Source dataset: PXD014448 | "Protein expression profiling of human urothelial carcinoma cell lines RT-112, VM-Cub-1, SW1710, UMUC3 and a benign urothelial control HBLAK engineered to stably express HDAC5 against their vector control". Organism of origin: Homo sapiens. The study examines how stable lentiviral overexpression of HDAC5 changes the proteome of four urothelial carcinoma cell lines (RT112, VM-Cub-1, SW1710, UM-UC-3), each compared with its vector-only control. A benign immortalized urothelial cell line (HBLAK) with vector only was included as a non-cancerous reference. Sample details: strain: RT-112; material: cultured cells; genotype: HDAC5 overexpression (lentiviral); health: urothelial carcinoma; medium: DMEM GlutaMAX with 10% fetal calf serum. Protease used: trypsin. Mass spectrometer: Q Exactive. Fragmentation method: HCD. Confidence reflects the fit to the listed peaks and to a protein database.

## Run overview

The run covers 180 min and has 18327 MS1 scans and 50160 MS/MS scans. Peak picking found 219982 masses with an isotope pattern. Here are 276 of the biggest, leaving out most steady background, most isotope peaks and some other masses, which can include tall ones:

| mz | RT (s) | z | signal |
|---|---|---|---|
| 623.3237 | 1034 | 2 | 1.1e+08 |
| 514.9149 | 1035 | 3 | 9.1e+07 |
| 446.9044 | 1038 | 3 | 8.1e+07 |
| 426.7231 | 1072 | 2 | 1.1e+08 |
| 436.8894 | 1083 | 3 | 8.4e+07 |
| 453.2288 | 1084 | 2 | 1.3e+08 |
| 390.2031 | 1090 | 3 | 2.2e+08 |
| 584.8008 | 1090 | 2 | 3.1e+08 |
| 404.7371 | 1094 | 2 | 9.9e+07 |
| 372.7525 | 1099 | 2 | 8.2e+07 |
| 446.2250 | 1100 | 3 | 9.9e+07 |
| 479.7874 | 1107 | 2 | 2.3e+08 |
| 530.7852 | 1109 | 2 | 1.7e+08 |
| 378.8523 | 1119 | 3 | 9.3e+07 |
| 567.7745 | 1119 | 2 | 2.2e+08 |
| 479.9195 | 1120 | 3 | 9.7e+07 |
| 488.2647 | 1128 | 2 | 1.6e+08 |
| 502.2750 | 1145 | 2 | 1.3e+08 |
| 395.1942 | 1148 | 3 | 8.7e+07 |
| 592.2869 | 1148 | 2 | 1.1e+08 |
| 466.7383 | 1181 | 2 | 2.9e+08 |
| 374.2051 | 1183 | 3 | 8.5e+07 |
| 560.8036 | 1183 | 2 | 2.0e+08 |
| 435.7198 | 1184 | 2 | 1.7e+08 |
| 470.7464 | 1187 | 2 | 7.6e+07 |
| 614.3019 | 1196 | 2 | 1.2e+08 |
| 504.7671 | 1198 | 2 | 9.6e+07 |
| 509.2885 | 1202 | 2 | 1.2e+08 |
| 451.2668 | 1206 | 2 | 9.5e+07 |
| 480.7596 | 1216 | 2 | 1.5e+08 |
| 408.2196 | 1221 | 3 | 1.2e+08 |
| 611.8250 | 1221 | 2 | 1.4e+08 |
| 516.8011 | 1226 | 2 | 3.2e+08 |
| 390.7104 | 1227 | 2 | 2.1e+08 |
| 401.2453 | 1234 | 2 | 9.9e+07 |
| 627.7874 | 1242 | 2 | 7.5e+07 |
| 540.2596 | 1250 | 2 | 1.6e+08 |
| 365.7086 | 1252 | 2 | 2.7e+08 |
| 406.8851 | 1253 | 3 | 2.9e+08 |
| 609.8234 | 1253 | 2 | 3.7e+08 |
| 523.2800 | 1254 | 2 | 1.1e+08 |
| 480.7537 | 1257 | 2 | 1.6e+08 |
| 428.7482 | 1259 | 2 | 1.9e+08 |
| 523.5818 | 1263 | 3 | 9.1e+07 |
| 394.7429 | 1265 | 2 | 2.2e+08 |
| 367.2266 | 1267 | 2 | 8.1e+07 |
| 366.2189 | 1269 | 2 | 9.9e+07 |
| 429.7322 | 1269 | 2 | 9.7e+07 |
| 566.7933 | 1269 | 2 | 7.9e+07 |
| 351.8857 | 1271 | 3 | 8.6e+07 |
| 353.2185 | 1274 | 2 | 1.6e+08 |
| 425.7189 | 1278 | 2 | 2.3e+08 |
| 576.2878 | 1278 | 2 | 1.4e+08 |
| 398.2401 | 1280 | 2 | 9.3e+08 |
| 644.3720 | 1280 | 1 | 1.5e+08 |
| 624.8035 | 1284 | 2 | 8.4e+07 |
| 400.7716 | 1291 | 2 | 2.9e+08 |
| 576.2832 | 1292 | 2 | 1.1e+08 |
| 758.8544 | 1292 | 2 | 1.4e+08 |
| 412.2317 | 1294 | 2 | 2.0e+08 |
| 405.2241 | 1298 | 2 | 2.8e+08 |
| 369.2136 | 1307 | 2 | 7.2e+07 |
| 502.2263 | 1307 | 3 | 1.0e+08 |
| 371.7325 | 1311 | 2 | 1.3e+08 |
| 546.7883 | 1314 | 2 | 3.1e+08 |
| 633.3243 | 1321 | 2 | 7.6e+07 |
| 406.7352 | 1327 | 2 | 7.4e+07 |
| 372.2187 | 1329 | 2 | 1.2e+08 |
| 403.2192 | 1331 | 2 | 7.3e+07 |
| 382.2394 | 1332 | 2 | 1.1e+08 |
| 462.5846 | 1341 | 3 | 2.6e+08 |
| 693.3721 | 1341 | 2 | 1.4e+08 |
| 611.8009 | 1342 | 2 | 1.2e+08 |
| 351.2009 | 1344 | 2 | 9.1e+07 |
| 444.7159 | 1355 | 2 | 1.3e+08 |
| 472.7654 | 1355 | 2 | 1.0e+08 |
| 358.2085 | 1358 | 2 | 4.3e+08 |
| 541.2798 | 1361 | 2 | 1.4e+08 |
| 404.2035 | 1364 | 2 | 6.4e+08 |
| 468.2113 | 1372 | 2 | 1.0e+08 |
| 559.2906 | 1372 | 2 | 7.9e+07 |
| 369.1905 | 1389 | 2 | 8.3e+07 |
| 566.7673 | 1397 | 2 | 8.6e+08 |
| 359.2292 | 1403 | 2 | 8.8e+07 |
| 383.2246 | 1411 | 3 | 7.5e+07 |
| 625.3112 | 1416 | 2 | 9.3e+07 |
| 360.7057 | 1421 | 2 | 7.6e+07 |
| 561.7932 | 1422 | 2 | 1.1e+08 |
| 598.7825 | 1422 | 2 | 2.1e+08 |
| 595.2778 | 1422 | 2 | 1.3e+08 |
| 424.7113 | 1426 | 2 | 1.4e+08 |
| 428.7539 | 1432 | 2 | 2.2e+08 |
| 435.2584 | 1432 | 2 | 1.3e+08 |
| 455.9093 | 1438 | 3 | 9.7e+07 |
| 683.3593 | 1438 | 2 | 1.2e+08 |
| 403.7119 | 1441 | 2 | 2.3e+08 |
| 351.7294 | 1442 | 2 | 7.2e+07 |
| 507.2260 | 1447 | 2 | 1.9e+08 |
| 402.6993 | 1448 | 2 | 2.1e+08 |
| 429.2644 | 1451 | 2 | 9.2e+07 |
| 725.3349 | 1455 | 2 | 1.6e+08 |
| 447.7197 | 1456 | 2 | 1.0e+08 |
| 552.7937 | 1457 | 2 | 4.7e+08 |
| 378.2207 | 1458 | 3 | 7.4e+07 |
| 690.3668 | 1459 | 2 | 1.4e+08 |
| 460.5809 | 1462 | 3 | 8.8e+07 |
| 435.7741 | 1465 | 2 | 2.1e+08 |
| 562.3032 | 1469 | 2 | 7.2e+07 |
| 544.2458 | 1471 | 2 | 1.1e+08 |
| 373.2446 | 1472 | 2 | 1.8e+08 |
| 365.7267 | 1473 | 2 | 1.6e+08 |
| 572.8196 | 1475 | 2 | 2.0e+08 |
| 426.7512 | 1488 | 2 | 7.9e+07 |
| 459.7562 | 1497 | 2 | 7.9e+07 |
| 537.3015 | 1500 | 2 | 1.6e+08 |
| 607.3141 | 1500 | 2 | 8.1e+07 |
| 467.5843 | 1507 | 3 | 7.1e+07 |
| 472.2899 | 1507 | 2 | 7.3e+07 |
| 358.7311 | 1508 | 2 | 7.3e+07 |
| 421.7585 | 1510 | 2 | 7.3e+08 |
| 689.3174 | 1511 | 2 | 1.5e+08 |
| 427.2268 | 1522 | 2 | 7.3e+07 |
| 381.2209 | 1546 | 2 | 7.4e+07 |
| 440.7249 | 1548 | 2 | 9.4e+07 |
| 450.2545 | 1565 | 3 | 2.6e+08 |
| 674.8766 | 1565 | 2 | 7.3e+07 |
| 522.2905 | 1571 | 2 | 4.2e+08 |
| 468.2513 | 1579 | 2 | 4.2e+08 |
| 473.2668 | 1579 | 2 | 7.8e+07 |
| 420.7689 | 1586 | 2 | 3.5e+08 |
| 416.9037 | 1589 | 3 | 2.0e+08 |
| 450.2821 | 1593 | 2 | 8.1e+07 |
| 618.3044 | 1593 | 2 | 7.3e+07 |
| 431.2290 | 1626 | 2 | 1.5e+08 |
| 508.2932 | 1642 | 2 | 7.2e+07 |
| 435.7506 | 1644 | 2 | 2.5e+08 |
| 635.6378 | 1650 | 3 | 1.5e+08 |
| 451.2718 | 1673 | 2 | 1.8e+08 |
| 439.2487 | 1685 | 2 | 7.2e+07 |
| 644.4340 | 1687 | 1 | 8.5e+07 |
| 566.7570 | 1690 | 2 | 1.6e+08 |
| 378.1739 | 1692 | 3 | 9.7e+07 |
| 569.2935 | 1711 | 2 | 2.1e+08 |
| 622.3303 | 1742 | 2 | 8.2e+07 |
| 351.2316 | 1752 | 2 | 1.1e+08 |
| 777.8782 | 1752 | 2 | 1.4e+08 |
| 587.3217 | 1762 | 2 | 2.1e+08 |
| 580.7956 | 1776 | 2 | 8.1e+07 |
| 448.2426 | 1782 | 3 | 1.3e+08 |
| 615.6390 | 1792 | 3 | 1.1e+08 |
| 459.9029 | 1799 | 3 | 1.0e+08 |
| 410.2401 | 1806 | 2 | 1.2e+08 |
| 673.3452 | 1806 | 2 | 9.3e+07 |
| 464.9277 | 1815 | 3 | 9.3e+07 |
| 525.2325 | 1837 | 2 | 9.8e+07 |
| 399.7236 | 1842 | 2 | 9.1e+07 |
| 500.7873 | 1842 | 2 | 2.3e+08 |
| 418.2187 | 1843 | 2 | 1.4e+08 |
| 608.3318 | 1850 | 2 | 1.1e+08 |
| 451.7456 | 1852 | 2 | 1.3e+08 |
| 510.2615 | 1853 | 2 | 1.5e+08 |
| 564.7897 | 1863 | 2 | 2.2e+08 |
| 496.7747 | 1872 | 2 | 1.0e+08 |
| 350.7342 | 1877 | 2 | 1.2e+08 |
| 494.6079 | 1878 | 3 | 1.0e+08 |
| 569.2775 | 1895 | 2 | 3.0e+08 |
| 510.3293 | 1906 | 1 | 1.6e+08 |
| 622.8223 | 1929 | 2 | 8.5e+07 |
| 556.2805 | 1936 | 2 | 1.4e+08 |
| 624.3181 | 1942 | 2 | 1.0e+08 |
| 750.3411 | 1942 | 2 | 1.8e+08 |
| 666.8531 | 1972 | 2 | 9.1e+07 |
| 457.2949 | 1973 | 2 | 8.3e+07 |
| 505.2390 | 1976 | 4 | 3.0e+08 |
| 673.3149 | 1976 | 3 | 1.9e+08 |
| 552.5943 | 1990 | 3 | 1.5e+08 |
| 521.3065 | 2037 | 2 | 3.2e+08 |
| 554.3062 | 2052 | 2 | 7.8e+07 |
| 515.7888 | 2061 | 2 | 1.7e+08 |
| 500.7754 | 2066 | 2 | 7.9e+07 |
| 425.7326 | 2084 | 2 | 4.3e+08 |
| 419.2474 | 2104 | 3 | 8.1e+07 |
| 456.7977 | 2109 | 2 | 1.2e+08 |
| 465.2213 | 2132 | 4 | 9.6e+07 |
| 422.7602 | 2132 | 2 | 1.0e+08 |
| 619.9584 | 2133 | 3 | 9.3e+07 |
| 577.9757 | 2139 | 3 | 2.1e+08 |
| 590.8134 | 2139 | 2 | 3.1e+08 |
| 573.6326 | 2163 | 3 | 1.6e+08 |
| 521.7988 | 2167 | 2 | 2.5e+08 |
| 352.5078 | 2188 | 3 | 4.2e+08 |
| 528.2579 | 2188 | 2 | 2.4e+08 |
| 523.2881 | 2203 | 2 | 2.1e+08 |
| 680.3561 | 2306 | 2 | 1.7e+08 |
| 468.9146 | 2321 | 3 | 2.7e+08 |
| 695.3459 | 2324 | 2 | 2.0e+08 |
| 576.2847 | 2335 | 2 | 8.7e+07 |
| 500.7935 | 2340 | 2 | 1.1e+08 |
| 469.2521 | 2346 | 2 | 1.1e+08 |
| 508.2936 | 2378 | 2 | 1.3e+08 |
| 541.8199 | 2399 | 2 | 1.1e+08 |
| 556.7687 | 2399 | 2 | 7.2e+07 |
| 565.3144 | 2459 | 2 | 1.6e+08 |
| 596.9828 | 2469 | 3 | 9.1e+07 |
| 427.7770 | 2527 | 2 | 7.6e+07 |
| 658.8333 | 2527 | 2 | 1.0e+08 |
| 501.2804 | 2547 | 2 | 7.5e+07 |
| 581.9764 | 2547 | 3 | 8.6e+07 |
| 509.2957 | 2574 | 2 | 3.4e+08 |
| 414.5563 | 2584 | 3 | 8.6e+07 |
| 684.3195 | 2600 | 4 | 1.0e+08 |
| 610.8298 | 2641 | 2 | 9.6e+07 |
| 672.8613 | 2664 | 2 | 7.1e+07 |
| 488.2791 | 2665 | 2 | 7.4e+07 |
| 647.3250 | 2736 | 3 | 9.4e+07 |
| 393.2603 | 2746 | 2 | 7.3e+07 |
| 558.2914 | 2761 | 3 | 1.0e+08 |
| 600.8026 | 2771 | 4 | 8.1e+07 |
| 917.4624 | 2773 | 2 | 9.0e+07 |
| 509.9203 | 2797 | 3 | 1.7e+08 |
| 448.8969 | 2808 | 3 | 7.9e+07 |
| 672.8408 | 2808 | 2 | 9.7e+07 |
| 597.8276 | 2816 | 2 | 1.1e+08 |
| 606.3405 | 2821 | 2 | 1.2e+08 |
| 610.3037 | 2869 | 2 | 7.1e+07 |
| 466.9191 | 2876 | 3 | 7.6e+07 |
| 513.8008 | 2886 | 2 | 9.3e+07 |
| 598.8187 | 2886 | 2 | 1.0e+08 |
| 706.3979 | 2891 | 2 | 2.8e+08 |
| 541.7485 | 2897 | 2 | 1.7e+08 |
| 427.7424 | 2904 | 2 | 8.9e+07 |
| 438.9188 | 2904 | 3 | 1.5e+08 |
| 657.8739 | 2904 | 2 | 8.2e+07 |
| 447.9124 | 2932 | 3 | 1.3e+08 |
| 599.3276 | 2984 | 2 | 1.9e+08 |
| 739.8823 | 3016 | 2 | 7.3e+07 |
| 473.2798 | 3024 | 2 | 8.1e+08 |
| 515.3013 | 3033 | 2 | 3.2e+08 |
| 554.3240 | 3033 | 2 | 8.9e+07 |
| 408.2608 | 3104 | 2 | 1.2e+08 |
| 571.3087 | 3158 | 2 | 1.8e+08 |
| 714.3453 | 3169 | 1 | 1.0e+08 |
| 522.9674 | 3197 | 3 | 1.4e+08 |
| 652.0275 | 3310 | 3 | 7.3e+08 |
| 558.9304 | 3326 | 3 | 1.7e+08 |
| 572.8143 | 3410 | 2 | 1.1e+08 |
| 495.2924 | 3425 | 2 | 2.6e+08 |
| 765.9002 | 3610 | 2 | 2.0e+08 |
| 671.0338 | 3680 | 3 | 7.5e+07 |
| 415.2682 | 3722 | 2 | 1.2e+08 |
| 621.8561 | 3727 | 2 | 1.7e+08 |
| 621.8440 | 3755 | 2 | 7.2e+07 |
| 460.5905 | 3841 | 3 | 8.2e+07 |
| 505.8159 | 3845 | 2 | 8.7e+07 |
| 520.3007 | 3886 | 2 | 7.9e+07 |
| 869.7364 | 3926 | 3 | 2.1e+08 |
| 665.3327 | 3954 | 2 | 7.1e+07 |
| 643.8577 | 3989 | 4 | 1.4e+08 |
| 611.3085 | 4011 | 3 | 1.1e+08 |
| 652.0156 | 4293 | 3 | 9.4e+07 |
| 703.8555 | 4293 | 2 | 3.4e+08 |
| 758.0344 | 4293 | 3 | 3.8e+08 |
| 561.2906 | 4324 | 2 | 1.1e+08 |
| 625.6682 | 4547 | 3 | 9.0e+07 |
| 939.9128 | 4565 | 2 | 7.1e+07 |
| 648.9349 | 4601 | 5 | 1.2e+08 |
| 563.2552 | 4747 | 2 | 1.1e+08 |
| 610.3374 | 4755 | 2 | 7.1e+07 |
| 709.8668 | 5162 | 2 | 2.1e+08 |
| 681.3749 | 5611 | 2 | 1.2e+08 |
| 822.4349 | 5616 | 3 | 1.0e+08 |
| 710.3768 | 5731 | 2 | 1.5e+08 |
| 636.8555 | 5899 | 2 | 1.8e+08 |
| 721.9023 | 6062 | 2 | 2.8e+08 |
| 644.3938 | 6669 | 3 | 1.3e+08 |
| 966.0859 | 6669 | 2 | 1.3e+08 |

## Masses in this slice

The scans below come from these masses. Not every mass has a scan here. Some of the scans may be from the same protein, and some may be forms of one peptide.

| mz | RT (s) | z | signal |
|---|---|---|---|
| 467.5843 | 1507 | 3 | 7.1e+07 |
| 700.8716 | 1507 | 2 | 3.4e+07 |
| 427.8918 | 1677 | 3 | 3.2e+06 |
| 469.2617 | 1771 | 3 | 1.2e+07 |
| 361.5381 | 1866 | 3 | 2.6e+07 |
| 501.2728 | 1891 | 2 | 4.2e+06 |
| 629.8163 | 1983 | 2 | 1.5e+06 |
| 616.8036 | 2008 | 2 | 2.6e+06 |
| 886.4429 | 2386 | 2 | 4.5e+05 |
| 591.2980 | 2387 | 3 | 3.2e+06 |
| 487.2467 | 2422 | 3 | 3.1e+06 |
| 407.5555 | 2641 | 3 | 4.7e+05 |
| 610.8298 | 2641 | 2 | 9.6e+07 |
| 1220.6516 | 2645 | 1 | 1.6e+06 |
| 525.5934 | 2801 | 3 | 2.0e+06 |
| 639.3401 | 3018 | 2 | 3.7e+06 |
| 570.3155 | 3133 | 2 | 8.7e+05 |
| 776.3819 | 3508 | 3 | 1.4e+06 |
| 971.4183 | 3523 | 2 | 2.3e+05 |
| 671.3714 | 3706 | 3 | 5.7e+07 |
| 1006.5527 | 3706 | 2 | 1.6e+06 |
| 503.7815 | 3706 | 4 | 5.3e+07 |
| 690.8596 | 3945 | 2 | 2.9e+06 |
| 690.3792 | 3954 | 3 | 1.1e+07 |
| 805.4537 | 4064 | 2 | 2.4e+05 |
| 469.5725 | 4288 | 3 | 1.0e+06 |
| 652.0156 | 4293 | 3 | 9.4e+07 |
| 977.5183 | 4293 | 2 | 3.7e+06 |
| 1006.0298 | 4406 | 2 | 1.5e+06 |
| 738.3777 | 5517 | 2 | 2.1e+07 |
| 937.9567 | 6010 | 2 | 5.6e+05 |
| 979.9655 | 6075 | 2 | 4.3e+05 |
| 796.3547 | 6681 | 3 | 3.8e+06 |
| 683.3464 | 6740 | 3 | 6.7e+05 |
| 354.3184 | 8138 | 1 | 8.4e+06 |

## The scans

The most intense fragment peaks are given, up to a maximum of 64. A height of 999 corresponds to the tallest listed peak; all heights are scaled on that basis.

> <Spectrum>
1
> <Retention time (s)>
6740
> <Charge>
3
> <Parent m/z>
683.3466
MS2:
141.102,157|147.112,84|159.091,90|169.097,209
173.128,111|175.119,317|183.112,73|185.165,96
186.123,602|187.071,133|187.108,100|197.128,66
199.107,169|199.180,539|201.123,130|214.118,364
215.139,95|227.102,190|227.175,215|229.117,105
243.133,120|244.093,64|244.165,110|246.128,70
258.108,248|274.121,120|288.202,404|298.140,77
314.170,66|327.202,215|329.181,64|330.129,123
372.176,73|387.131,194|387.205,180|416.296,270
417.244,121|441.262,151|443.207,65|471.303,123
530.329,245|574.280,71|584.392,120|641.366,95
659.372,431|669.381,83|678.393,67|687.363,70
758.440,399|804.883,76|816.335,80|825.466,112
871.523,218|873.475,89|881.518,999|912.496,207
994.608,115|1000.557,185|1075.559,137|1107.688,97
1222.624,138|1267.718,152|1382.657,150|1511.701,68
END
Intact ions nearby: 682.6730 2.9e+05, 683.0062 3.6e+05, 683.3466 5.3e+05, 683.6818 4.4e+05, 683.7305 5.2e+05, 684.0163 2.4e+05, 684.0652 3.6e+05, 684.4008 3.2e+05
Fragment assignments:
147.112 → y1
186.123 → a2
214.118 → b2
327.202 → b3
387.131 → int PEC[Carbamidomethyl]
416.296 → y3
678.393 → y5
804.883 → y12^2
825.466 → y6
912.496 → y7
1075.559 → y8
1222.624 → y9
1382.657 → y10
1511.701 → y11
Proposed peptide: NVLLPEC[Carbamidomethyl]FYSFFDLRK
Assignment confidence: very strong, 99%
Next best: n/a

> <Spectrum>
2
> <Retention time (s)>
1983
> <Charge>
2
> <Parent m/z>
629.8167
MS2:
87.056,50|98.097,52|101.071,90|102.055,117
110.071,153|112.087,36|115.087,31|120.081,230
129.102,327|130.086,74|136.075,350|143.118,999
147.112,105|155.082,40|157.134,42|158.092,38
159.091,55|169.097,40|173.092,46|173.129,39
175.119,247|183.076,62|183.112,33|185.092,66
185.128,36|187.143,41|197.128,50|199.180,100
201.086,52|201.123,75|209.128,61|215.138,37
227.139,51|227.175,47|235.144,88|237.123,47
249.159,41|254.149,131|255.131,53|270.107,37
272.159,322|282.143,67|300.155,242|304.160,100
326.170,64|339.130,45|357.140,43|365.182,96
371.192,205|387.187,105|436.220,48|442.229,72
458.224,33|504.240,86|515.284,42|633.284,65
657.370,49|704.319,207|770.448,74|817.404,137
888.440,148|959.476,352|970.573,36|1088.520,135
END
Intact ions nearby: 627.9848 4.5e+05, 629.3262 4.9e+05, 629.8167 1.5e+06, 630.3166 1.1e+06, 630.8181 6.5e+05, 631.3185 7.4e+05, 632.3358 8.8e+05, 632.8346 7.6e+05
Fragment assignments:
102.055 → E immonium
112.087 → R-17 immonium
143.118 → a1
157.134 → int AI-28
158.092 → y1-17
173.092 → int EA-28
175.119 → y1
183.076 → int EA-18
185.128 → int AI
201.086 → int EA
272.159 → a2
282.143 → b2-18
300.155 → b2
304.160 → y2
371.192 → b3
442.229 → b4
504.240 → y4
633.284 → y5
704.319 → y6
817.404 → y7
888.440 → y8
959.476 → y9
1088.520 → y10
Proposed peptide: [Carbamidomethyl]-LEAAIAEAEER
Assignment confidence: moderate, 80%
Next best: n/a

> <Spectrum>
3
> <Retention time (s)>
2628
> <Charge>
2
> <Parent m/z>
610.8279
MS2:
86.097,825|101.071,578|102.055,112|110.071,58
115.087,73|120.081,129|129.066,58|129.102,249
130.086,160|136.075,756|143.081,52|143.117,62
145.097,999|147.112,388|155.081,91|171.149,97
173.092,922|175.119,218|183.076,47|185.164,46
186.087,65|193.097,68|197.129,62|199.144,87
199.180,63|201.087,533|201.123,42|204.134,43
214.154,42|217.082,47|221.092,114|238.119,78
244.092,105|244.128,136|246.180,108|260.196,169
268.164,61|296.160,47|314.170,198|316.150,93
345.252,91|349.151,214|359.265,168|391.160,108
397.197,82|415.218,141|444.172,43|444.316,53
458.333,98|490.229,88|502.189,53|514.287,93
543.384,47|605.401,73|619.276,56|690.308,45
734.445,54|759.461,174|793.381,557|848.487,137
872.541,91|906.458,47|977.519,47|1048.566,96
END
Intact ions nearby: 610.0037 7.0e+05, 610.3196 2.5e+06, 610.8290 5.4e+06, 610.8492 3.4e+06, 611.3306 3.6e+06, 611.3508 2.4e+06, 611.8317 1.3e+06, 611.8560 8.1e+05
Fragment assignments:
86.097 → L/I immonium
102.055 → E immonium
115.087 → int AA-28
120.081 → F immonium
129.102 → y1-18
130.086 → y1-17
143.081 → int AA
145.097 → a2
147.112 → y1
155.081 → b2-18
171.149 → int VV-28
173.092 → b2
183.076 → int AE-18
199.144 → int VV
201.087 → int AE
244.092 → int EN
244.128 → b3
260.196 → y2
359.265 → y3
391.160 → int NEF
444.172 → int AENE
458.333 → y4
490.229 → int NEFV
605.401 → y5
734.445 → y6
848.487 → y7
977.519 → y8
1048.566 → y9
Proposed peptide: TAAENEFVVLK
Assignment confidence: very strong, 98%
Next best: n/a
Another precursor seems to contribute: YGQISEVVVVK [z=2] - b2 221.092, y2 246.180, b3 349.151, y4 444.316, y5 543.384, y7 759.461, y8 872.541

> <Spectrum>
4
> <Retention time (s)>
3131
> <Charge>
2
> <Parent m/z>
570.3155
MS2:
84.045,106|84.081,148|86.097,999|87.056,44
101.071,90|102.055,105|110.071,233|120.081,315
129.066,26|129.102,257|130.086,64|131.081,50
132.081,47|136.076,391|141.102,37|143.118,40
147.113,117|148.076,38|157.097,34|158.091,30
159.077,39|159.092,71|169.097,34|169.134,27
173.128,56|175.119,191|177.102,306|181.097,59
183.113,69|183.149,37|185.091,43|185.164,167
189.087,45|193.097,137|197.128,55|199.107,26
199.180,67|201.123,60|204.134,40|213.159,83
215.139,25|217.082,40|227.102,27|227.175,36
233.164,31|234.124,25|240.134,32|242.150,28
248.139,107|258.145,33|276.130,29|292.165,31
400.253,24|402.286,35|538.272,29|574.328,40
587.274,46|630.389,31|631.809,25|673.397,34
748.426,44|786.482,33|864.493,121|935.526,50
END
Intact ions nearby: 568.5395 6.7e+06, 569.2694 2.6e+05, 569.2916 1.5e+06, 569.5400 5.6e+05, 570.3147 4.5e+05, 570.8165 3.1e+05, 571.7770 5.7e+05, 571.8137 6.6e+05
Fragment assignments:
84.081 → K-17 immonium
86.097 → L/I immonium
120.081 → F immonium
158.091 → y1-17
175.119 → y1
177.102 → a1
248.139 → a2
276.130 → b2
402.286 → y3
630.389 → y5
864.493 → y7
935.526 → y8
Proposed peptide: [Carbamidomethyl]-FASFIDKVR
Assignment confidence: weak, 50%
Next best: n/a

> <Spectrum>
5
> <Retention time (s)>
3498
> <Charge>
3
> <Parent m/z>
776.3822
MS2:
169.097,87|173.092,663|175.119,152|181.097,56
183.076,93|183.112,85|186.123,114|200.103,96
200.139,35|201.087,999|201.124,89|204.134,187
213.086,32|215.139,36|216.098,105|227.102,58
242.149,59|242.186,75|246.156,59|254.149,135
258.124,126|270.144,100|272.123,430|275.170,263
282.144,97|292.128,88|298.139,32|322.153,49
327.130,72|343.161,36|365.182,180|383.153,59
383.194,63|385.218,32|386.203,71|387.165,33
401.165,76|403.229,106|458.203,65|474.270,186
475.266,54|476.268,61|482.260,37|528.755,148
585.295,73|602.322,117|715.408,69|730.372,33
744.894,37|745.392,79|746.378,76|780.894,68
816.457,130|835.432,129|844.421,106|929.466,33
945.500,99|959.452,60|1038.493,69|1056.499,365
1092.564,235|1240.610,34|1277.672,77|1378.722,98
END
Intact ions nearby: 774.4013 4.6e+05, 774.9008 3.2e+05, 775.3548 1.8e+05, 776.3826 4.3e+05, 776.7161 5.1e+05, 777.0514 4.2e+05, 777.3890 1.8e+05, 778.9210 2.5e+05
Fragment assignments:
173.092 → a2
183.076 → b2-18
186.123 → y2-18
200.103 → int QA
201.087 → b2
204.134 → y2
215.139 → int TL
242.149 → int LQ
258.124 → int AW
272.123 → b3
275.170 → y3
292.128 → int YQ
383.153 → b4-18
385.218 → y4-18
386.203 → y4-17
387.165 → int EAW
401.165 → b4
403.229 → y4
458.203 → int AEAW
474.270 → y5
585.295 → y6-17
602.322 → y6
715.408 → y7
744.894 → y13-18^2
745.392 → y13-17^2
816.457 → y8
835.432 → y14^2
945.500 → y9
1092.564 → y10
1277.672 → y11
1378.722 → y12
Proposed peptide: AEAEAWYQTK[Carbamidomethyl]FETLQAQAGK
Assignment confidence: strong, 90%
Next best: n/a

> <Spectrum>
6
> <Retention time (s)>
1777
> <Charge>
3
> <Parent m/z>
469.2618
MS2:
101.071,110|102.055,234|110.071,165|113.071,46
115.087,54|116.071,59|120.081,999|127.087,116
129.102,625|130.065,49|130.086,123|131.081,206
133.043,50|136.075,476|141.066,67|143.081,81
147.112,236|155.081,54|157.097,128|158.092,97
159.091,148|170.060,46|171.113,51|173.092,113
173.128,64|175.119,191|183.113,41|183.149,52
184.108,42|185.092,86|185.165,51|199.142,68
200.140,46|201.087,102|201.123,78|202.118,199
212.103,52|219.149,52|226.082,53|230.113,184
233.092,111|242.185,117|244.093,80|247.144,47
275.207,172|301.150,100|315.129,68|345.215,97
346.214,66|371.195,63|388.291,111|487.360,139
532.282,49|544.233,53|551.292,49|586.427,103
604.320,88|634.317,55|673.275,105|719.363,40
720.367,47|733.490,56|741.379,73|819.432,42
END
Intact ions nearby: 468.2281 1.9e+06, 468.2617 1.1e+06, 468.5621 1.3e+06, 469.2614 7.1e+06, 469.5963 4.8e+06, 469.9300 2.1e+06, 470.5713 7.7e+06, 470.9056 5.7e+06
Fragment assignments:
102.055 → E immonium
120.081 → F immonium
129.102 → y1-18
130.086 → y1-17
131.081 → a1
147.112 → y1
202.118 → a2
212.103 → b2-18
230.113 → b2
275.207 → y2
301.150 → b3
315.129 → int AEN
346.214 → int FVV
388.291 → y3
487.360 → y4
544.233 → b5
586.427 → y5
673.275 → b6
733.490 → y6
Proposed peptide: [Carbamidomethyl]-TAAENEFVVLKK
Assignment confidence: moderate, 70%
Next best: n/a

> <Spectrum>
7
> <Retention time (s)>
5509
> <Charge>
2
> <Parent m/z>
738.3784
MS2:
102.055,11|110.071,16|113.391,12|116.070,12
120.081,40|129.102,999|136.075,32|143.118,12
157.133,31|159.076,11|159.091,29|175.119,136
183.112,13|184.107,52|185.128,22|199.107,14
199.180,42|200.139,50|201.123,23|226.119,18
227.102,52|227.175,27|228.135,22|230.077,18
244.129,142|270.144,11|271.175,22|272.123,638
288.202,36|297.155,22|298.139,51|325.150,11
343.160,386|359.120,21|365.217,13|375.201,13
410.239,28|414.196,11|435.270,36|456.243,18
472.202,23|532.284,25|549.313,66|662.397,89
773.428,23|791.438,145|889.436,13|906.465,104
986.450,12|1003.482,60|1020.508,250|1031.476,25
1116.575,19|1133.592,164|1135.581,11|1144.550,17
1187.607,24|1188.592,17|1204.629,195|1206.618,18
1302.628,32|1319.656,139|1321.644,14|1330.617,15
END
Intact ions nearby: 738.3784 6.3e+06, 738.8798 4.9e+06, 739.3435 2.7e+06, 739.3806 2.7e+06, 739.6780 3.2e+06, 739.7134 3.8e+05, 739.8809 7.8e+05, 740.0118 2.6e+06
Fragment assignments:
102.055 → E immonium
120.081 → F immonium
129.102 → a1
157.133 → int AL-28
175.119 → y1
185.128 → int AL
200.139 → int LN-28
228.135 → int LN
230.077 → int ND
244.129 → a2
271.175 → y2-17
272.123 → b2
288.202 → y2
325.150 → b3-18
343.160 → b3
359.120 → int NDE
375.201 → int INF
414.196 → int DALN
435.270 → y3
456.243 → b4
472.202 → int LNDE
532.284 → y4-17
549.313 → y4
662.397 → y5
773.428 → y6-18
791.438 → y6
889.436 → y7-17
906.465 → y7
1003.482 → y8-17
1020.508 → y8
1116.575 → y9-17
1133.592 → y9
1187.607 → y10-17
1204.629 → y10
1302.628 → y11-17
1319.656 → y11
Proposed peptide: [Carbamidomethyl]-VDALNDEINFLR
Assignment confidence: strong, 85%
Next best: n/a

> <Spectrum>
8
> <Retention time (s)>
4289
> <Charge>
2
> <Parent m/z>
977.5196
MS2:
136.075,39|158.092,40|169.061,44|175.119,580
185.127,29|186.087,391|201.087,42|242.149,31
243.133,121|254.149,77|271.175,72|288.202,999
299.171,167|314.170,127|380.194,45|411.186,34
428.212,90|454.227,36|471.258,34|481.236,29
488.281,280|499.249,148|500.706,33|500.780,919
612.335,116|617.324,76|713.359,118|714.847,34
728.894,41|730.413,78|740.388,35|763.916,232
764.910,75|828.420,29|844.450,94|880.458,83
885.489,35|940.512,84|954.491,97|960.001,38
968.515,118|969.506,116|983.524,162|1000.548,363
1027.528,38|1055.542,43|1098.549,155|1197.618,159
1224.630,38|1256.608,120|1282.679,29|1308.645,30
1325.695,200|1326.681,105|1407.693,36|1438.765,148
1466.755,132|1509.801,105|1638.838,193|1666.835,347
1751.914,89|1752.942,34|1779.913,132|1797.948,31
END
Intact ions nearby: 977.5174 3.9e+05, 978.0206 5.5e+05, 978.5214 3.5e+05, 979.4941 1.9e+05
Fragment assignments:
158.092 → a2
169.061 → b2-17
175.119 → y1
185.127 → int AL
186.087 → b2
201.087 → int EA
242.149 → int QL
243.133 → int LE
271.175 → a3
288.202 → y2
299.171 → b3
314.170 → int LEA
411.186 → b4-17
428.212 → b4
471.258 → y4-17
481.236 → b5-18
488.281 → y4
499.249 → b5
500.780 → y9^2
612.335 → b6
617.324 → y5
730.413 → y6
740.388 → b7
763.916 → y14^2
954.491 → b9
968.515 → prec-18^2
983.524 → y9-17
1000.548 → y9
1098.549 → y10-17
1197.618 → y11-17
1224.630 → b12
1438.765 → y13-17
1466.755 → b14
1509.801 → y14-17
1638.838 → y15-17
1666.835 → b16
1751.914 → y16-17
1779.913 → b17
Proposed peptide: GQLEALQVDGGRLEAELR
Assignment confidence: very strong, 99%
Next best: n/a

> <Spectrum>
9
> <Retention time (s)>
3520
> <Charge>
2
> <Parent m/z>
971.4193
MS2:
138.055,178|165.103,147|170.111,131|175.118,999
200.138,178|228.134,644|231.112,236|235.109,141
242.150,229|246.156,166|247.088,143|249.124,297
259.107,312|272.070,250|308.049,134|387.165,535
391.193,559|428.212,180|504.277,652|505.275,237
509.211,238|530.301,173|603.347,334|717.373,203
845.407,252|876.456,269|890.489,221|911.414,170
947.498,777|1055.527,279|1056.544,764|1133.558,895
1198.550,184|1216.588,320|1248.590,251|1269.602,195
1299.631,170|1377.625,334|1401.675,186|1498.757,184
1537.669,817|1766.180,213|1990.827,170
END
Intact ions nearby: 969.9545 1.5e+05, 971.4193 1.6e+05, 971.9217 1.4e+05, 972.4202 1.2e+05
Fragment assignments:
175.118 → y1
249.124 → a2
259.107 → b2-18
387.165 → b3-18
391.193 → y3
504.277 → y4
603.347 → y5
876.456 → y7
947.498 → y8
1133.558 → y10
1248.590 → y11
1377.625 → y12
1537.669 → y13
Proposed peptide: EFQC[Carbamidomethyl]EDGEAC[Carbamidomethyl]IVLSER
Assignment confidence: very strong, 99%
Next best: n/a

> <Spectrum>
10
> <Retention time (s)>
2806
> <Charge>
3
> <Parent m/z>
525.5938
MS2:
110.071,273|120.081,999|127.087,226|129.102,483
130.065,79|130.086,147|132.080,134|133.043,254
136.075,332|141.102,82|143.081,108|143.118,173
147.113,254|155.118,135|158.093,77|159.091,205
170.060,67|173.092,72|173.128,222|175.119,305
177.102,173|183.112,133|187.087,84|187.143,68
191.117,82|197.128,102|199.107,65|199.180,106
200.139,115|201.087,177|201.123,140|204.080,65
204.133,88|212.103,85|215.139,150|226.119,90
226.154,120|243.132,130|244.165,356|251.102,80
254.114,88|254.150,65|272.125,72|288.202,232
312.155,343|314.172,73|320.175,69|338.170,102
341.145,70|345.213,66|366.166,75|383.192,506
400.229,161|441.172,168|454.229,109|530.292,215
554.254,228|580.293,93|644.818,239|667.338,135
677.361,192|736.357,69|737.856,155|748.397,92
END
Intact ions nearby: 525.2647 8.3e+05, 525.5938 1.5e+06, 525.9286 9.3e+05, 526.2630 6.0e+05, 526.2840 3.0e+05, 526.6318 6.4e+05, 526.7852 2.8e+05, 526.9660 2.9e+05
Fragment assignments:
110.071 → H immonium
120.081 → F immonium
129.102 → y1-18
130.086 → y1-17
133.043 → C(cam) immonium
147.113 → y1
226.154 → y2-18
244.165 → y2
345.213 → y3
441.172 → b4
530.292 → y5
554.254 → b5
667.338 → b6
677.361 → y6
748.397 → y7
Proposed peptide: DSTHLIC[Carbamidomethyl]AFANTPK
Assignment confidence: very strong, 99%
Next best: n/a

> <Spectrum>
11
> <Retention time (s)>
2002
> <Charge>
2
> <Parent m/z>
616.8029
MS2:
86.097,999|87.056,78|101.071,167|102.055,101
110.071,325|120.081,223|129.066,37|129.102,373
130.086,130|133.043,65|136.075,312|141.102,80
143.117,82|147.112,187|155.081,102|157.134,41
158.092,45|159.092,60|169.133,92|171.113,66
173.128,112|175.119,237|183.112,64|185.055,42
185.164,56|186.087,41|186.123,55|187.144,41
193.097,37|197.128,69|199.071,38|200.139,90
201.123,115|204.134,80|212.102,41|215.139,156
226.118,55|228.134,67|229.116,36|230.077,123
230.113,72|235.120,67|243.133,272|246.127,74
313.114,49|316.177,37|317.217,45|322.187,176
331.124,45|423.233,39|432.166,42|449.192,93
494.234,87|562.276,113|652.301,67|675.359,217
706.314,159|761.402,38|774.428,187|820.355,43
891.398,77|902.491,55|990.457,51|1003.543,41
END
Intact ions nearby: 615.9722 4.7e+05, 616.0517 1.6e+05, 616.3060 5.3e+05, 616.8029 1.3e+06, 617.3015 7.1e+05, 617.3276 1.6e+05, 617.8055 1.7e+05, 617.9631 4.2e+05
Fragment assignments:
86.097 → L/I immonium
87.056 → N immonium
102.055 → E immonium
120.081 → F immonium
158.092 → y1-17
175.119 → y1
215.139 → a2
243.133 → b2
322.187 → y2
494.234 → y4
706.314 → y6
820.355 → y7
891.398 → y8
990.457 → y9
Proposed peptide: IEVANPDGDFR
Assignment confidence: strong, 90%
Next best: n/a

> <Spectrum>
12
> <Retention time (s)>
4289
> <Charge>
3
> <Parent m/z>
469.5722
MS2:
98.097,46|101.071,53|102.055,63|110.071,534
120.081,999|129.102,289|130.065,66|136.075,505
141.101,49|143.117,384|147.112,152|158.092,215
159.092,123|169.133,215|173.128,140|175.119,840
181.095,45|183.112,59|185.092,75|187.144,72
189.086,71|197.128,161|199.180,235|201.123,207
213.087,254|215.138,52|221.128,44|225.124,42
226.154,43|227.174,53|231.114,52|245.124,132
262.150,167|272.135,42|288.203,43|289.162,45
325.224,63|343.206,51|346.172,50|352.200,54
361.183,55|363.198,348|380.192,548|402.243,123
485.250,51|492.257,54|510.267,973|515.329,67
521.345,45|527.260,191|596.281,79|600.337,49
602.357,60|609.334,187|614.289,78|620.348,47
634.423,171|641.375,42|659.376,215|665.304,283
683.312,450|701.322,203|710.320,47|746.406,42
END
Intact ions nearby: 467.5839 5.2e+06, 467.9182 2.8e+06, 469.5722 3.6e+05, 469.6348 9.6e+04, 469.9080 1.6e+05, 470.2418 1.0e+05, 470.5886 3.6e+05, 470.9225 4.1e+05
Fragment assignments:
102.055 → a1
110.071 → H immonium
120.081 → F immonium
158.092 → y1-17
169.133 → int PV-28
175.119 → y1
185.092 → int SP
189.086 → int TS
197.128 → int PV
215.138 → a2
225.124 → b2-18
245.124 → y2-17
262.150 → y2
346.172 → y3-17
352.200 → a3
363.198 → y3
380.192 → b3
485.250 → int IHFS
492.257 → y4-18
510.267 → y4
527.260 → b4
596.281 → b5-18
609.334 → y5
614.289 → b5
683.312 → b6-18
701.322 → b6
Proposed peptide: [Acetyl]-SIHFSSPVFTSR
Assignment confidence: very strong, 99%
Next best: n/a

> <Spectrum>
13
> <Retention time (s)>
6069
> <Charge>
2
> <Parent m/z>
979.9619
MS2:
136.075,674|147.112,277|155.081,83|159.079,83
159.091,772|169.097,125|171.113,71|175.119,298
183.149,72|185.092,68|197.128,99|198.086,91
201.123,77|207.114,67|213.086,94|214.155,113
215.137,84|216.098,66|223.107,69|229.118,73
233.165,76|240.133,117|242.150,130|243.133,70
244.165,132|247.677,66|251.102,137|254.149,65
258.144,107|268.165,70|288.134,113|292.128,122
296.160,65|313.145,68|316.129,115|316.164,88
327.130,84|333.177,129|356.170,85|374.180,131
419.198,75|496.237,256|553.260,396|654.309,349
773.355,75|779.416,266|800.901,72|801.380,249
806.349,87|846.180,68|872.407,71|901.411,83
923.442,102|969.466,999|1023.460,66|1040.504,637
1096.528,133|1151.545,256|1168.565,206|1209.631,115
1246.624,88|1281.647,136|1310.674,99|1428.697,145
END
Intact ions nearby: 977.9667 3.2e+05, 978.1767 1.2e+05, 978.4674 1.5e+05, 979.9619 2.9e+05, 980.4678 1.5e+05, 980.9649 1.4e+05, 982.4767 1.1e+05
Fragment assignments:
136.075 → Y immonium
147.112 → y1
159.091 → W immonium
169.097 → int AP
198.086 → b3-18
214.155 → int LQ-28
216.098 → b3
240.133 → int APA
242.150 → int LQ
258.144 → y2-18
288.134 → int TW
316.129 → int WE
316.164 → int PAF
333.177 → y3
496.237 → y4
553.260 → y5
654.309 → y6
773.355 → b7-18
801.380 → y7
872.407 → y8
901.411 → b8-18
969.466 → y9
1040.504 → y10
1151.545 → y11-17
1168.565 → y11
1281.647 → y12
1428.697 → y13
Proposed peptide: GGTWEFLQAPAFTGYGEK
Assignment confidence: strong, 90%
Next best: n/a

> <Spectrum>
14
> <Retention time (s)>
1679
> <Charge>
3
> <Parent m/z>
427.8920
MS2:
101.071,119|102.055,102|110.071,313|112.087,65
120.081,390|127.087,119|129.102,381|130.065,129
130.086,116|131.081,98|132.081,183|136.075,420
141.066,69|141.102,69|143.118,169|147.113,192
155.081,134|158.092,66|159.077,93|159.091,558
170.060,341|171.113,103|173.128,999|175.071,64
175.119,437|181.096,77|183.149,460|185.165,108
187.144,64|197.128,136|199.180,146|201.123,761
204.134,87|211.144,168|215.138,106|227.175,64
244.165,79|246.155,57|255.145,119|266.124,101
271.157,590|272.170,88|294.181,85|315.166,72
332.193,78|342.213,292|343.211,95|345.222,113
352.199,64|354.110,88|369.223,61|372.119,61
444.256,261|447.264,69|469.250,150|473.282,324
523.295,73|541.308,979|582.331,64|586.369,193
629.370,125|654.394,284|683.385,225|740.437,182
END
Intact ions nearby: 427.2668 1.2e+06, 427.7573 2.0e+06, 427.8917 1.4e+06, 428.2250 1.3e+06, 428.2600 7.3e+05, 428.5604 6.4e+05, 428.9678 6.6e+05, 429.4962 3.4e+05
Fragment assignments:
101.071 → Q immonium
110.071 → H immonium
129.102 → y1-18
130.086 → y1-17
147.113 → y1
159.091 → W immonium
204.134 → y2
315.166 → y3-17
332.193 → y3
447.264 → y8^2
469.250 → y4
582.331 → y5
683.385 → y6
Proposed peptide: WSDPITLHQGK
Assignment confidence: strong, 90%
Next best: n/a
Another precursor seems to contribute: LGPLQVAR [z=2] - b2 171.113, y1 175.119, y2 246.155, y3 345.222, y4 473.282, y5 586.369, y7 740.437

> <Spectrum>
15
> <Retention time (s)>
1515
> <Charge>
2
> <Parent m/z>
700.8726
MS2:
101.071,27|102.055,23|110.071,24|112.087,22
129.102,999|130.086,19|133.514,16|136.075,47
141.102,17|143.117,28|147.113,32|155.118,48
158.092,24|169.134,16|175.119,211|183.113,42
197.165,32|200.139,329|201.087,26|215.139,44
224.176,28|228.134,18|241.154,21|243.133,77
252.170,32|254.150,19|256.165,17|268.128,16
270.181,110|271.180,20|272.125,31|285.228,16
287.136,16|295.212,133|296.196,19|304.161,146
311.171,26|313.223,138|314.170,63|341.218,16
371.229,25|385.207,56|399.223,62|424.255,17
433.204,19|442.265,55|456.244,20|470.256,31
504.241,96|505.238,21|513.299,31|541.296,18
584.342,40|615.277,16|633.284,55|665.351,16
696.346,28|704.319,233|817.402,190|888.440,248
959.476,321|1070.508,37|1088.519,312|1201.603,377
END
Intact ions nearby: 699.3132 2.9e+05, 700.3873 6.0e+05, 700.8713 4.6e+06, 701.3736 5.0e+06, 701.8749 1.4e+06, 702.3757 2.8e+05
Fragment assignments:
102.055 → E immonium
112.087 → R-17 immonium
158.092 → y1-17
175.119 → y1
183.113 → b2-17
200.139 → b2
201.087 → int EA
215.139 → int LE-28
243.133 → int LE
256.165 → int AAI
272.125 → int EAA
285.228 → a3
287.136 → y2-17
295.212 → b3-18
296.196 → b3-17
304.161 → y2
313.223 → b3
314.170 → int LEA
371.229 → int KLE
385.207 → int LEAA
424.255 → b4-18
433.204 → y3
442.265 → b4
504.241 → y4
513.299 → b5
584.342 → b6
615.277 → y5-18
633.284 → y5
665.351 → y12^2
704.319 → y6
817.402 → y7
888.440 → y8
959.476 → y9
1070.508 → y10-18
1088.519 → y10
1201.603 → y11
Proposed peptide: AKLEAAIAEAEER
Assignment confidence: very strong, 99%
Next best: n/a

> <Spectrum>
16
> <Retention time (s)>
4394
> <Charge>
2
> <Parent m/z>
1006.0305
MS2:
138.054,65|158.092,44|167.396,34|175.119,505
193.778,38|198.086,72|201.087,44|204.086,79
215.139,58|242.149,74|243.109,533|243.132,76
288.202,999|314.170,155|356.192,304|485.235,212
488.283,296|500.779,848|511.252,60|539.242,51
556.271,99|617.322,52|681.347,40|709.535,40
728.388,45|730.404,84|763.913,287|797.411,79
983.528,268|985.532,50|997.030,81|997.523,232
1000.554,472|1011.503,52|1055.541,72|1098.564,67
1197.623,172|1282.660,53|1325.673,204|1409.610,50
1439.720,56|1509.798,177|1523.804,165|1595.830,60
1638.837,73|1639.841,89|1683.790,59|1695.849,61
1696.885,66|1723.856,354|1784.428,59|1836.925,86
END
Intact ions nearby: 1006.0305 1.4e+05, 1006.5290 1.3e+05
Against scan 8, this peptide measures about 57.02 Da heavier. Recurring here: scan 8's y1, y2, y4, y5, y6, y9, y9^2 and y14^2. Moved by the same mass: scan 8's b2 to 243.109, b3 to 356.192, b4 to 485.235, b5 to 556.271, b7 to 797.411.
Fragment assignments:
158.092 → y1-17
175.119 → y1
201.087 → int EA
215.139 → int LE-28
242.149 → int QL
243.109 → b2
243.132 → int LE
288.202 → y2
314.170 → int LEA
356.192 → b3
485.235 → b4
488.283 → y4
500.779 → y9^2
539.242 → b5-17
556.271 → b5
617.322 → y5
728.388 → y13^2
730.404 → y6
763.913 → y14^2
797.411 → b7
983.528 → y9-17
997.030 → prec-18^2
997.523 → prec-17^2
1000.554 → y9
1011.503 → b9
1098.564 → y10-17
1197.623 → y11-17
1325.673 → y12-17
1509.798 → y14-17
1638.837 → y15-17
1639.841 → y15-17 iso1
1723.856 → b16
1836.925 → b17
Proposed peptide: [Carbamidomethyl]-GQLEALQVDGGRLEAELR
Assignment confidence: moderate, 70%
Next best: n/a

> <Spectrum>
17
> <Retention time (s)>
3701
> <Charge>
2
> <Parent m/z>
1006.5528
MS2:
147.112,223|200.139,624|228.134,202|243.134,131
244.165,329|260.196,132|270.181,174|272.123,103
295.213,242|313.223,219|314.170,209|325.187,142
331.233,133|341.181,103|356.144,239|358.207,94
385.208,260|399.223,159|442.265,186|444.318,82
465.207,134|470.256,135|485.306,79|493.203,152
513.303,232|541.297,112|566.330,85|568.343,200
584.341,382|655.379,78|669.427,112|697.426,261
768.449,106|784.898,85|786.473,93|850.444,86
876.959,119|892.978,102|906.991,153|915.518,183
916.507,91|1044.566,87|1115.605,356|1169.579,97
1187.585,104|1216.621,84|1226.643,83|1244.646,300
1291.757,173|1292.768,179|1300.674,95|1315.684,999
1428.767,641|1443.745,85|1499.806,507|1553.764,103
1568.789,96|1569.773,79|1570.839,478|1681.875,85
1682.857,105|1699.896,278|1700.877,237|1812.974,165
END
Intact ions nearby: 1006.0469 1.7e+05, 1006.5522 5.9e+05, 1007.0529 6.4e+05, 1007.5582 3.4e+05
Against scan 15, this peptide measures about 611.36 Da heavier. Recurring here: that scan's b2, b3, b4, b5 and b6. Moved by the same mass: scan 15's y2 to 915.518 (y8 here), y3 to 1044.566 (y9 here), y4 to 1115.605 (y10 here), y5 to 1244.646 (y11 here), y6 to 1315.684 (y12 here).
Fragment assignments:
147.112 → y1
200.139 → b2
243.134 → int LE
260.196 → y2
272.123 → int EAA
295.213 → b3-18
313.223 → b3
314.170 → int LEA
331.233 → y3
385.208 → int LEAA
442.265 → b4
444.318 → y4
485.306 → a5
513.303 → b5
566.330 → b6-18
584.341 → b6
669.427 → a7
697.426 → b7
784.898 → b15^2
850.444 → y16^2
876.959 → b17^2
906.991 → y17^2
915.518 → y8
1044.566 → y9
1115.605 → y10
1244.646 → y11
1315.684 → y12
1428.767 → y13
1499.806 → y14
1568.789 → b15
1570.839 → y15
1681.875 → b16
1682.857 → y16-17
1699.896 → y16
1812.974 → y17
Proposed peptide: AKLEAAIAEAEERGELALK
Assignment confidence: very strong, 99%
Next best: n/a

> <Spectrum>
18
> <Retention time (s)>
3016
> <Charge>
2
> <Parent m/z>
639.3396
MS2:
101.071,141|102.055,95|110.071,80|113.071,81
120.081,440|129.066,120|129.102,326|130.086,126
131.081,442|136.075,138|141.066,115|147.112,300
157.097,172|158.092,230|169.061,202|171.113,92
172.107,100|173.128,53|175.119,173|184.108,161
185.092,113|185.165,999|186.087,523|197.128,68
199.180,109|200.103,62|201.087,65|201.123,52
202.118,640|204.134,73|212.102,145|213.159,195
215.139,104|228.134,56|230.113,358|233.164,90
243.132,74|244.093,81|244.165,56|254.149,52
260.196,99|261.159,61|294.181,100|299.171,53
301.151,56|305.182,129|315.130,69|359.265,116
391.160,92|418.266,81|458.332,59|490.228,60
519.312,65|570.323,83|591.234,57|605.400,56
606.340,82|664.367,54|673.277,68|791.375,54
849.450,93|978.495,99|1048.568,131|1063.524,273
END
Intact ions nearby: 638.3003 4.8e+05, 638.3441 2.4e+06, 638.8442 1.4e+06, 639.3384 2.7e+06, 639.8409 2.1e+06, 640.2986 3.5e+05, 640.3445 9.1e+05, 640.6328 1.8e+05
Compared with scan 3, this peptide measures about 57.02 Da heavier. The peaks in common include that scan's y1, y2, y3, y4, y5 and y9. Moved by the same mass: scan 3's b2 to 230.113, b3 to 301.151.
Fragment assignments:
102.055 → E immonium
120.081 → F immonium
129.102 → y1-18
130.086 → y1-17
131.081 → a1
147.112 → y1
202.118 → a2
212.102 → b2-18
230.113 → b2
260.196 → y2
301.151 → b3
315.130 → int AEN
359.265 → y3
391.160 → int NEF
458.332 → y4
490.228 → int NEFV
605.400 → y5
673.277 → b6
1048.568 → y9
Proposed peptide: [Carbamidomethyl]-TAAENEFVVLK
Assignment confidence: moderate, 70%
Next best: n/a

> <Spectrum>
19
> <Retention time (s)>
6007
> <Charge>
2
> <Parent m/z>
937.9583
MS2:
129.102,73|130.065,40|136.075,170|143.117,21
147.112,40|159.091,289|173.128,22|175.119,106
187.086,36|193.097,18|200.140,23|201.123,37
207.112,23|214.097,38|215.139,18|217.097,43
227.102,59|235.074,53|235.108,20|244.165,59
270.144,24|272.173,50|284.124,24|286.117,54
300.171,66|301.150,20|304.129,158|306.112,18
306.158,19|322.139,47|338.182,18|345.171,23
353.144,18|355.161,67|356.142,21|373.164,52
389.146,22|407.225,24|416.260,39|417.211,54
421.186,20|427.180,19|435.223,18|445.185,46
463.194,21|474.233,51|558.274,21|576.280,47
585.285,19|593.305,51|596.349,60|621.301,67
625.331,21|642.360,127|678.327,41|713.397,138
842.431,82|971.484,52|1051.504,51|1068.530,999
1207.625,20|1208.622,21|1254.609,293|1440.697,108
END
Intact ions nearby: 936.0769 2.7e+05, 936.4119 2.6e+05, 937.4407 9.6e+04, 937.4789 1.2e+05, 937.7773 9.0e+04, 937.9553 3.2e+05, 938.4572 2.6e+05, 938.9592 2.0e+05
Fragment assignments:
159.091 → W immonium
173.128 → int SL-28
175.119 → y1
201.123 → int SL
207.112 → a2
217.097 → b2-18
227.102 → int PE
235.108 → b2
272.173 → int LW-28
300.171 → int LW
304.129 → b3-18
322.139 → b3
345.171 → int WW-28
355.161 → int PEQ
356.142 → int PEE
373.164 → int WW
407.225 → a4
416.260 → y3
417.211 → b4-18
427.180 → int PEEA
435.223 → b4
474.233 → int SSLW
593.305 → a5
621.301 → b5
625.331 → y5-17
642.360 → y5
713.397 → y6
842.431 → y7
971.484 → y8
1051.504 → y9-17
1068.530 → y9
1254.609 → y10
1440.697 → y11
Proposed peptide: FSSLWWPEEAPEQLR
Assignment confidence: very strong, 99%
Next best: n/a

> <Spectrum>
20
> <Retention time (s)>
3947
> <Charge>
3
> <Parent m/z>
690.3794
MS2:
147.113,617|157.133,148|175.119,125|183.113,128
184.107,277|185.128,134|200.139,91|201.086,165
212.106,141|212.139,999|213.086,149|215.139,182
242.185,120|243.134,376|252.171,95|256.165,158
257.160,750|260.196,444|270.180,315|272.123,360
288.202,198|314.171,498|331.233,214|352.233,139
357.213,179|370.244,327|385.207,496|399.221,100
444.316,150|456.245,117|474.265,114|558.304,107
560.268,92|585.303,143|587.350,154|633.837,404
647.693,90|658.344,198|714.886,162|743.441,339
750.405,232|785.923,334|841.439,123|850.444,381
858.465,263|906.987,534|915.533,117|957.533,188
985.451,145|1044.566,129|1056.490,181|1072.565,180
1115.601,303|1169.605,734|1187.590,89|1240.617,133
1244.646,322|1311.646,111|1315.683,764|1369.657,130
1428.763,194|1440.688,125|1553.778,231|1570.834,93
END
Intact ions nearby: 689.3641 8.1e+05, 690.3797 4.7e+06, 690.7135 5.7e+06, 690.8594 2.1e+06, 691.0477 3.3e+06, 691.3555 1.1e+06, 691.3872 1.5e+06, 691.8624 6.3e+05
Relative to scan 17, the neutral mass is about 57.03 Da heavier. The peaks in common include scan 17's y9, y10, y11, y12, y13, y15, y16^2 and y17^2. Shifted by that mass: that scan's b2 to 257.160, b3 to 370.244.
Fragment assignments:
147.113 → y1
157.133 → int AI-28
185.128 → int AI
201.086 → int EA
215.139 → int LE-28
242.185 → y2-18
243.134 → int LE
256.165 → int AAI
257.160 → b2
260.196 → y2
272.123 → int EAA
314.171 → int LEA
331.233 → y3
352.233 → b3-18
370.244 → b3
385.207 → int LEAA
444.316 → y4
558.304 → y10^2
647.693 → y18^3
658.344 → y12^2
714.886 → y13^2
750.405 → y14^2
785.923 → y15^2
841.439 → y16-18^2
850.444 → y16^2
906.987 → y17^2
1044.566 → y9
1115.601 → y10
1244.646 → y11
1315.683 → y12
1428.763 → y13
1570.834 → y15
Proposed peptide: [Carbamidomethyl]-AKLEAAIAEAEERGELALK
Assignment confidence: moderate, 70%
Next best: n/a

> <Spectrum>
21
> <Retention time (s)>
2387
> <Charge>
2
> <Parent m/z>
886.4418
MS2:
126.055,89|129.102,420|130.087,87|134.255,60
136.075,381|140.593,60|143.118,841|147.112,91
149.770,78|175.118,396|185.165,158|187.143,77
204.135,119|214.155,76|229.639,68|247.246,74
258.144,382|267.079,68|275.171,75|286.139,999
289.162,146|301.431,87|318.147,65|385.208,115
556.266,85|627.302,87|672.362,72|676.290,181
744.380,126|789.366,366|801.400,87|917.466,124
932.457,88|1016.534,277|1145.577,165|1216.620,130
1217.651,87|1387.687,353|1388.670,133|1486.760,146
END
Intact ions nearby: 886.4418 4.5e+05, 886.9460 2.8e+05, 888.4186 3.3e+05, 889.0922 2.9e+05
Fragment assignments:
143.118 → a1
175.118 → y1
258.144 → a2
286.139 → b2
289.162 → y2
385.208 → b3
556.266 → b5
627.302 → b6
676.290 → y5
789.366 → y6
801.400 → y14^2
917.466 → y7
1016.534 → y8
1145.577 → y9
1216.620 → y10
1387.687 → y12
1486.760 → y13
Proposed peptide: [Carbamidomethyl]-LDVGNAEVKLEEENR
Assignment confidence: strong, 90%
Next best: n/a

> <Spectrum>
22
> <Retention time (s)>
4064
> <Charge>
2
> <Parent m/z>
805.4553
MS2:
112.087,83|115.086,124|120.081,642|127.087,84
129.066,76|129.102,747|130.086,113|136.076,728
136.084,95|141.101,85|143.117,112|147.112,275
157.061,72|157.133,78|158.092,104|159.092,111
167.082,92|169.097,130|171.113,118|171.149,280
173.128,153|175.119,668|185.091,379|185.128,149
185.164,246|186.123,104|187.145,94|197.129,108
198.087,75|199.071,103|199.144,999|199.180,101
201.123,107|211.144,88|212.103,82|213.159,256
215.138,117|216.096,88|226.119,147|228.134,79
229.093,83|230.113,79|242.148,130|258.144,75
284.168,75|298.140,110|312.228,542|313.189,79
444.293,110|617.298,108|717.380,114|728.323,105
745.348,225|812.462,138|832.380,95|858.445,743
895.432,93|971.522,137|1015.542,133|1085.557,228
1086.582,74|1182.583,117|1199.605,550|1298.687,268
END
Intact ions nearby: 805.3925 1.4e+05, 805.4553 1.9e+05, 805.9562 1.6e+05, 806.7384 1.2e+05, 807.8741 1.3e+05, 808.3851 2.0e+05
Fragment assignments:
112.087 → R-17 immonium
158.092 → y1-17
171.149 → a2
175.119 → y1
199.144 → b2
312.228 → b3
617.298 → y5
728.323 → y6-17
745.348 → y6
858.445 → y7
971.522 → y8
1085.557 → y9
1182.583 → y10-17
1199.605 → y10
1298.687 → y11
Proposed peptide: VVLVNNILQNAQER
Assignment confidence: very strong, 99%
Next best: n/a

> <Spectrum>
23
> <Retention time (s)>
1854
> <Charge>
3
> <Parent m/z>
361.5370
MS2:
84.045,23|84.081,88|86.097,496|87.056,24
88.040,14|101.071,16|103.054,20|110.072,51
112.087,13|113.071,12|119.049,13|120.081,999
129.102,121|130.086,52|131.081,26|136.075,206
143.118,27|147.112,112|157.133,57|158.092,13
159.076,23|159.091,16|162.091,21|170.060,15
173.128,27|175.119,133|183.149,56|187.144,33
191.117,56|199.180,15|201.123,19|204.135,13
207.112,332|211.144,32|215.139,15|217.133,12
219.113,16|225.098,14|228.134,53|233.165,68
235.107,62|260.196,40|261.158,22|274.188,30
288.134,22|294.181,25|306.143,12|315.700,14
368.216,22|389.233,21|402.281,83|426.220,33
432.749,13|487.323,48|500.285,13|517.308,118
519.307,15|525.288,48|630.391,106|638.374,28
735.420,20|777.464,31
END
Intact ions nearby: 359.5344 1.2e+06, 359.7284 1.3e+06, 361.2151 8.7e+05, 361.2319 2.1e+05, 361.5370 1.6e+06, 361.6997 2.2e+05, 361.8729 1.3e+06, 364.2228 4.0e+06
Fragment assignments:
84.081 → K-17 immonium
86.097 → L/I immonium
88.040 → D immonium
112.087 → R-17 immonium
120.081 → F immonium
131.081 → int AS-28
158.092 → y1-17
159.076 → int AS
175.119 → y1
191.117 → a2
207.112 → int SF-28
219.113 → b2
233.165 → int FI-28
235.107 → int SF
261.158 → int FI
274.188 → y2
288.134 → b3-18
306.143 → b3
315.700 → y5^2
389.233 → y6^2
402.281 → y3
432.749 → y7^2
500.285 → y4-17
517.308 → y4
630.391 → y5
777.464 → y6
Proposed peptide: FASFIDKVR
Assignment confidence: very strong, 99%
Next best: n/a

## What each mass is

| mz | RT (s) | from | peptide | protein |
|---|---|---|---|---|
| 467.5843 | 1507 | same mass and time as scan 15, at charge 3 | AKLEAAIAEAEER | KRT7 (or a close relative) |
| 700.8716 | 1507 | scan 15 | AKLEAAIAEAEER | KRT7 (or a close relative) |
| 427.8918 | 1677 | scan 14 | WSDPITLHQGK | UPK3B |
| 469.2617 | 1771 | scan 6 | [Carbamidomethyl]-TAAENEFVVLKK (uncertain) | KRT7 (or a close relative), if the peptide is right |
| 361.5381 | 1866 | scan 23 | FASFIDKVR | KRT7 (or a close relative) |
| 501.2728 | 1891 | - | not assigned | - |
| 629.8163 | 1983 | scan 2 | [Carbamidomethyl]-LEAAIAEAEER (uncertain) | KRT7 (or a close relative), if the peptide is right |
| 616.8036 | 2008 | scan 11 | IEVANPDGDFR | SORL1 |
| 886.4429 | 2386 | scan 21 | [Carbamidomethyl]-LDVGNAEVKLEEENR | BCAP31 |
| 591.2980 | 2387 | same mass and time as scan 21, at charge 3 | [Carbamidomethyl]-LDVGNAEVKLEEENR | BCAP31 |
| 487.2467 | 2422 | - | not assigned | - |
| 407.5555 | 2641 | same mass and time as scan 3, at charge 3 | TAAENEFVVLK | KRT7 (or a close relative) |
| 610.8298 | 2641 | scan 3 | TAAENEFVVLK | KRT7 (or a close relative) |
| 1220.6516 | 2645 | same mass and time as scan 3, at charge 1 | TAAENEFVVLK | KRT7 (or a close relative) |
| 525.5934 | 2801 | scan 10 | DSTHLIC[Carbamidomethyl]AFANTPK | XRCC1 |
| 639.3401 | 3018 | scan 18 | [Carbamidomethyl]-TAAENEFVVLK (uncertain) | KRT7 (or a close relative), if the peptide is right |
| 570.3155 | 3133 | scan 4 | [Carbamidomethyl]-FASFIDKVR (only a guess) | KRT7 (or a close relative), if the peptide is right |
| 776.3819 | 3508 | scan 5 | AEAEAWYQTK[Carbamidomethyl]FETLQAQAGK | KRT7 (or a close relative) |
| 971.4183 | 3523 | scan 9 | EFQC[Carbamidomethyl]EDGEAC[Carbamidomethyl]IVLSER | SORL1 |
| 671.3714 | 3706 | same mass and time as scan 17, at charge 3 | AKLEAAIAEAEERGELALK | KRT7 (or a close relative) |
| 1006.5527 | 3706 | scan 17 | AKLEAAIAEAEERGELALK | KRT7 (or a close relative) |
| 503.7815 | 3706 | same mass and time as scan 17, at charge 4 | AKLEAAIAEAEERGELALK | KRT7 (or a close relative) |
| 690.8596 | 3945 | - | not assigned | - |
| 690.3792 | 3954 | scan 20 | [Carbamidomethyl]-AKLEAAIAEAEERGELALK (uncertain) | KRT7 (or a close relative), if the peptide is right |
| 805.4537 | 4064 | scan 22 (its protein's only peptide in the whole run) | VVLVNNILQNAQER | SNAPIN (rests on one peptide) |
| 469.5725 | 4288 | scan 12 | [Acetyl]-SIHFSSPVFTSR | KRT7 (or a close relative) |
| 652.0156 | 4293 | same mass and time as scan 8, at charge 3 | GQLEALQVDGGRLEAELR | KRT7 (or a close relative) |
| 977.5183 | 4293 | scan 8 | GQLEALQVDGGRLEAELR | KRT7 (or a close relative) |
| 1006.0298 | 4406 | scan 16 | [Carbamidomethyl]-GQLEALQVDGGRLEAELR (uncertain) | KRT7 (or a close relative), if the peptide is right |
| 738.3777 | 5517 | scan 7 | [Carbamidomethyl]-VDALNDEINFLR | KRT7 (or a close relative) |
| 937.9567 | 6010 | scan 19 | FSSLWWPEEAPEQLR | UPK3B |
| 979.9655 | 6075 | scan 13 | GGTWEFLQAPAFTGYGEK | SORL1 |
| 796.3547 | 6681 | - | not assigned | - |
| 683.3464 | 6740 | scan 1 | NVLLPEC[Carbamidomethyl]FYSFFDLRK | ESRP1 |
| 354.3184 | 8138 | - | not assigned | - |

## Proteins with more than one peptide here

- Scans 3, 5, 7, 8, 12, 15, 17 and 23: 8 peptides of Keratin, type II cytoskeletal 7 (KRT7, P08729). These scans cover residues 2-13, 102-110, 150-167, 188-198, 215-226, 277-296 and 330-348 of its 469 residues. 2 of the peptides could also come from a close relative. Scans 2, 4, 6, 16, 18 and 20 may belong here too.
- Scans 9, 11 and 13: 3 peptides of Sortilin-related receptor (SORL1, Q92673). These scans cover residues 447-464, 856-866 and 1518-1533 of its 2214 residues.
- Scans 14 and 19: 2 peptides of Isoform 3 of Uroplakin-3b (UPK3B, Q9BT76-3). These scans cover residues 172-182 and 224-238 of its 276 residues.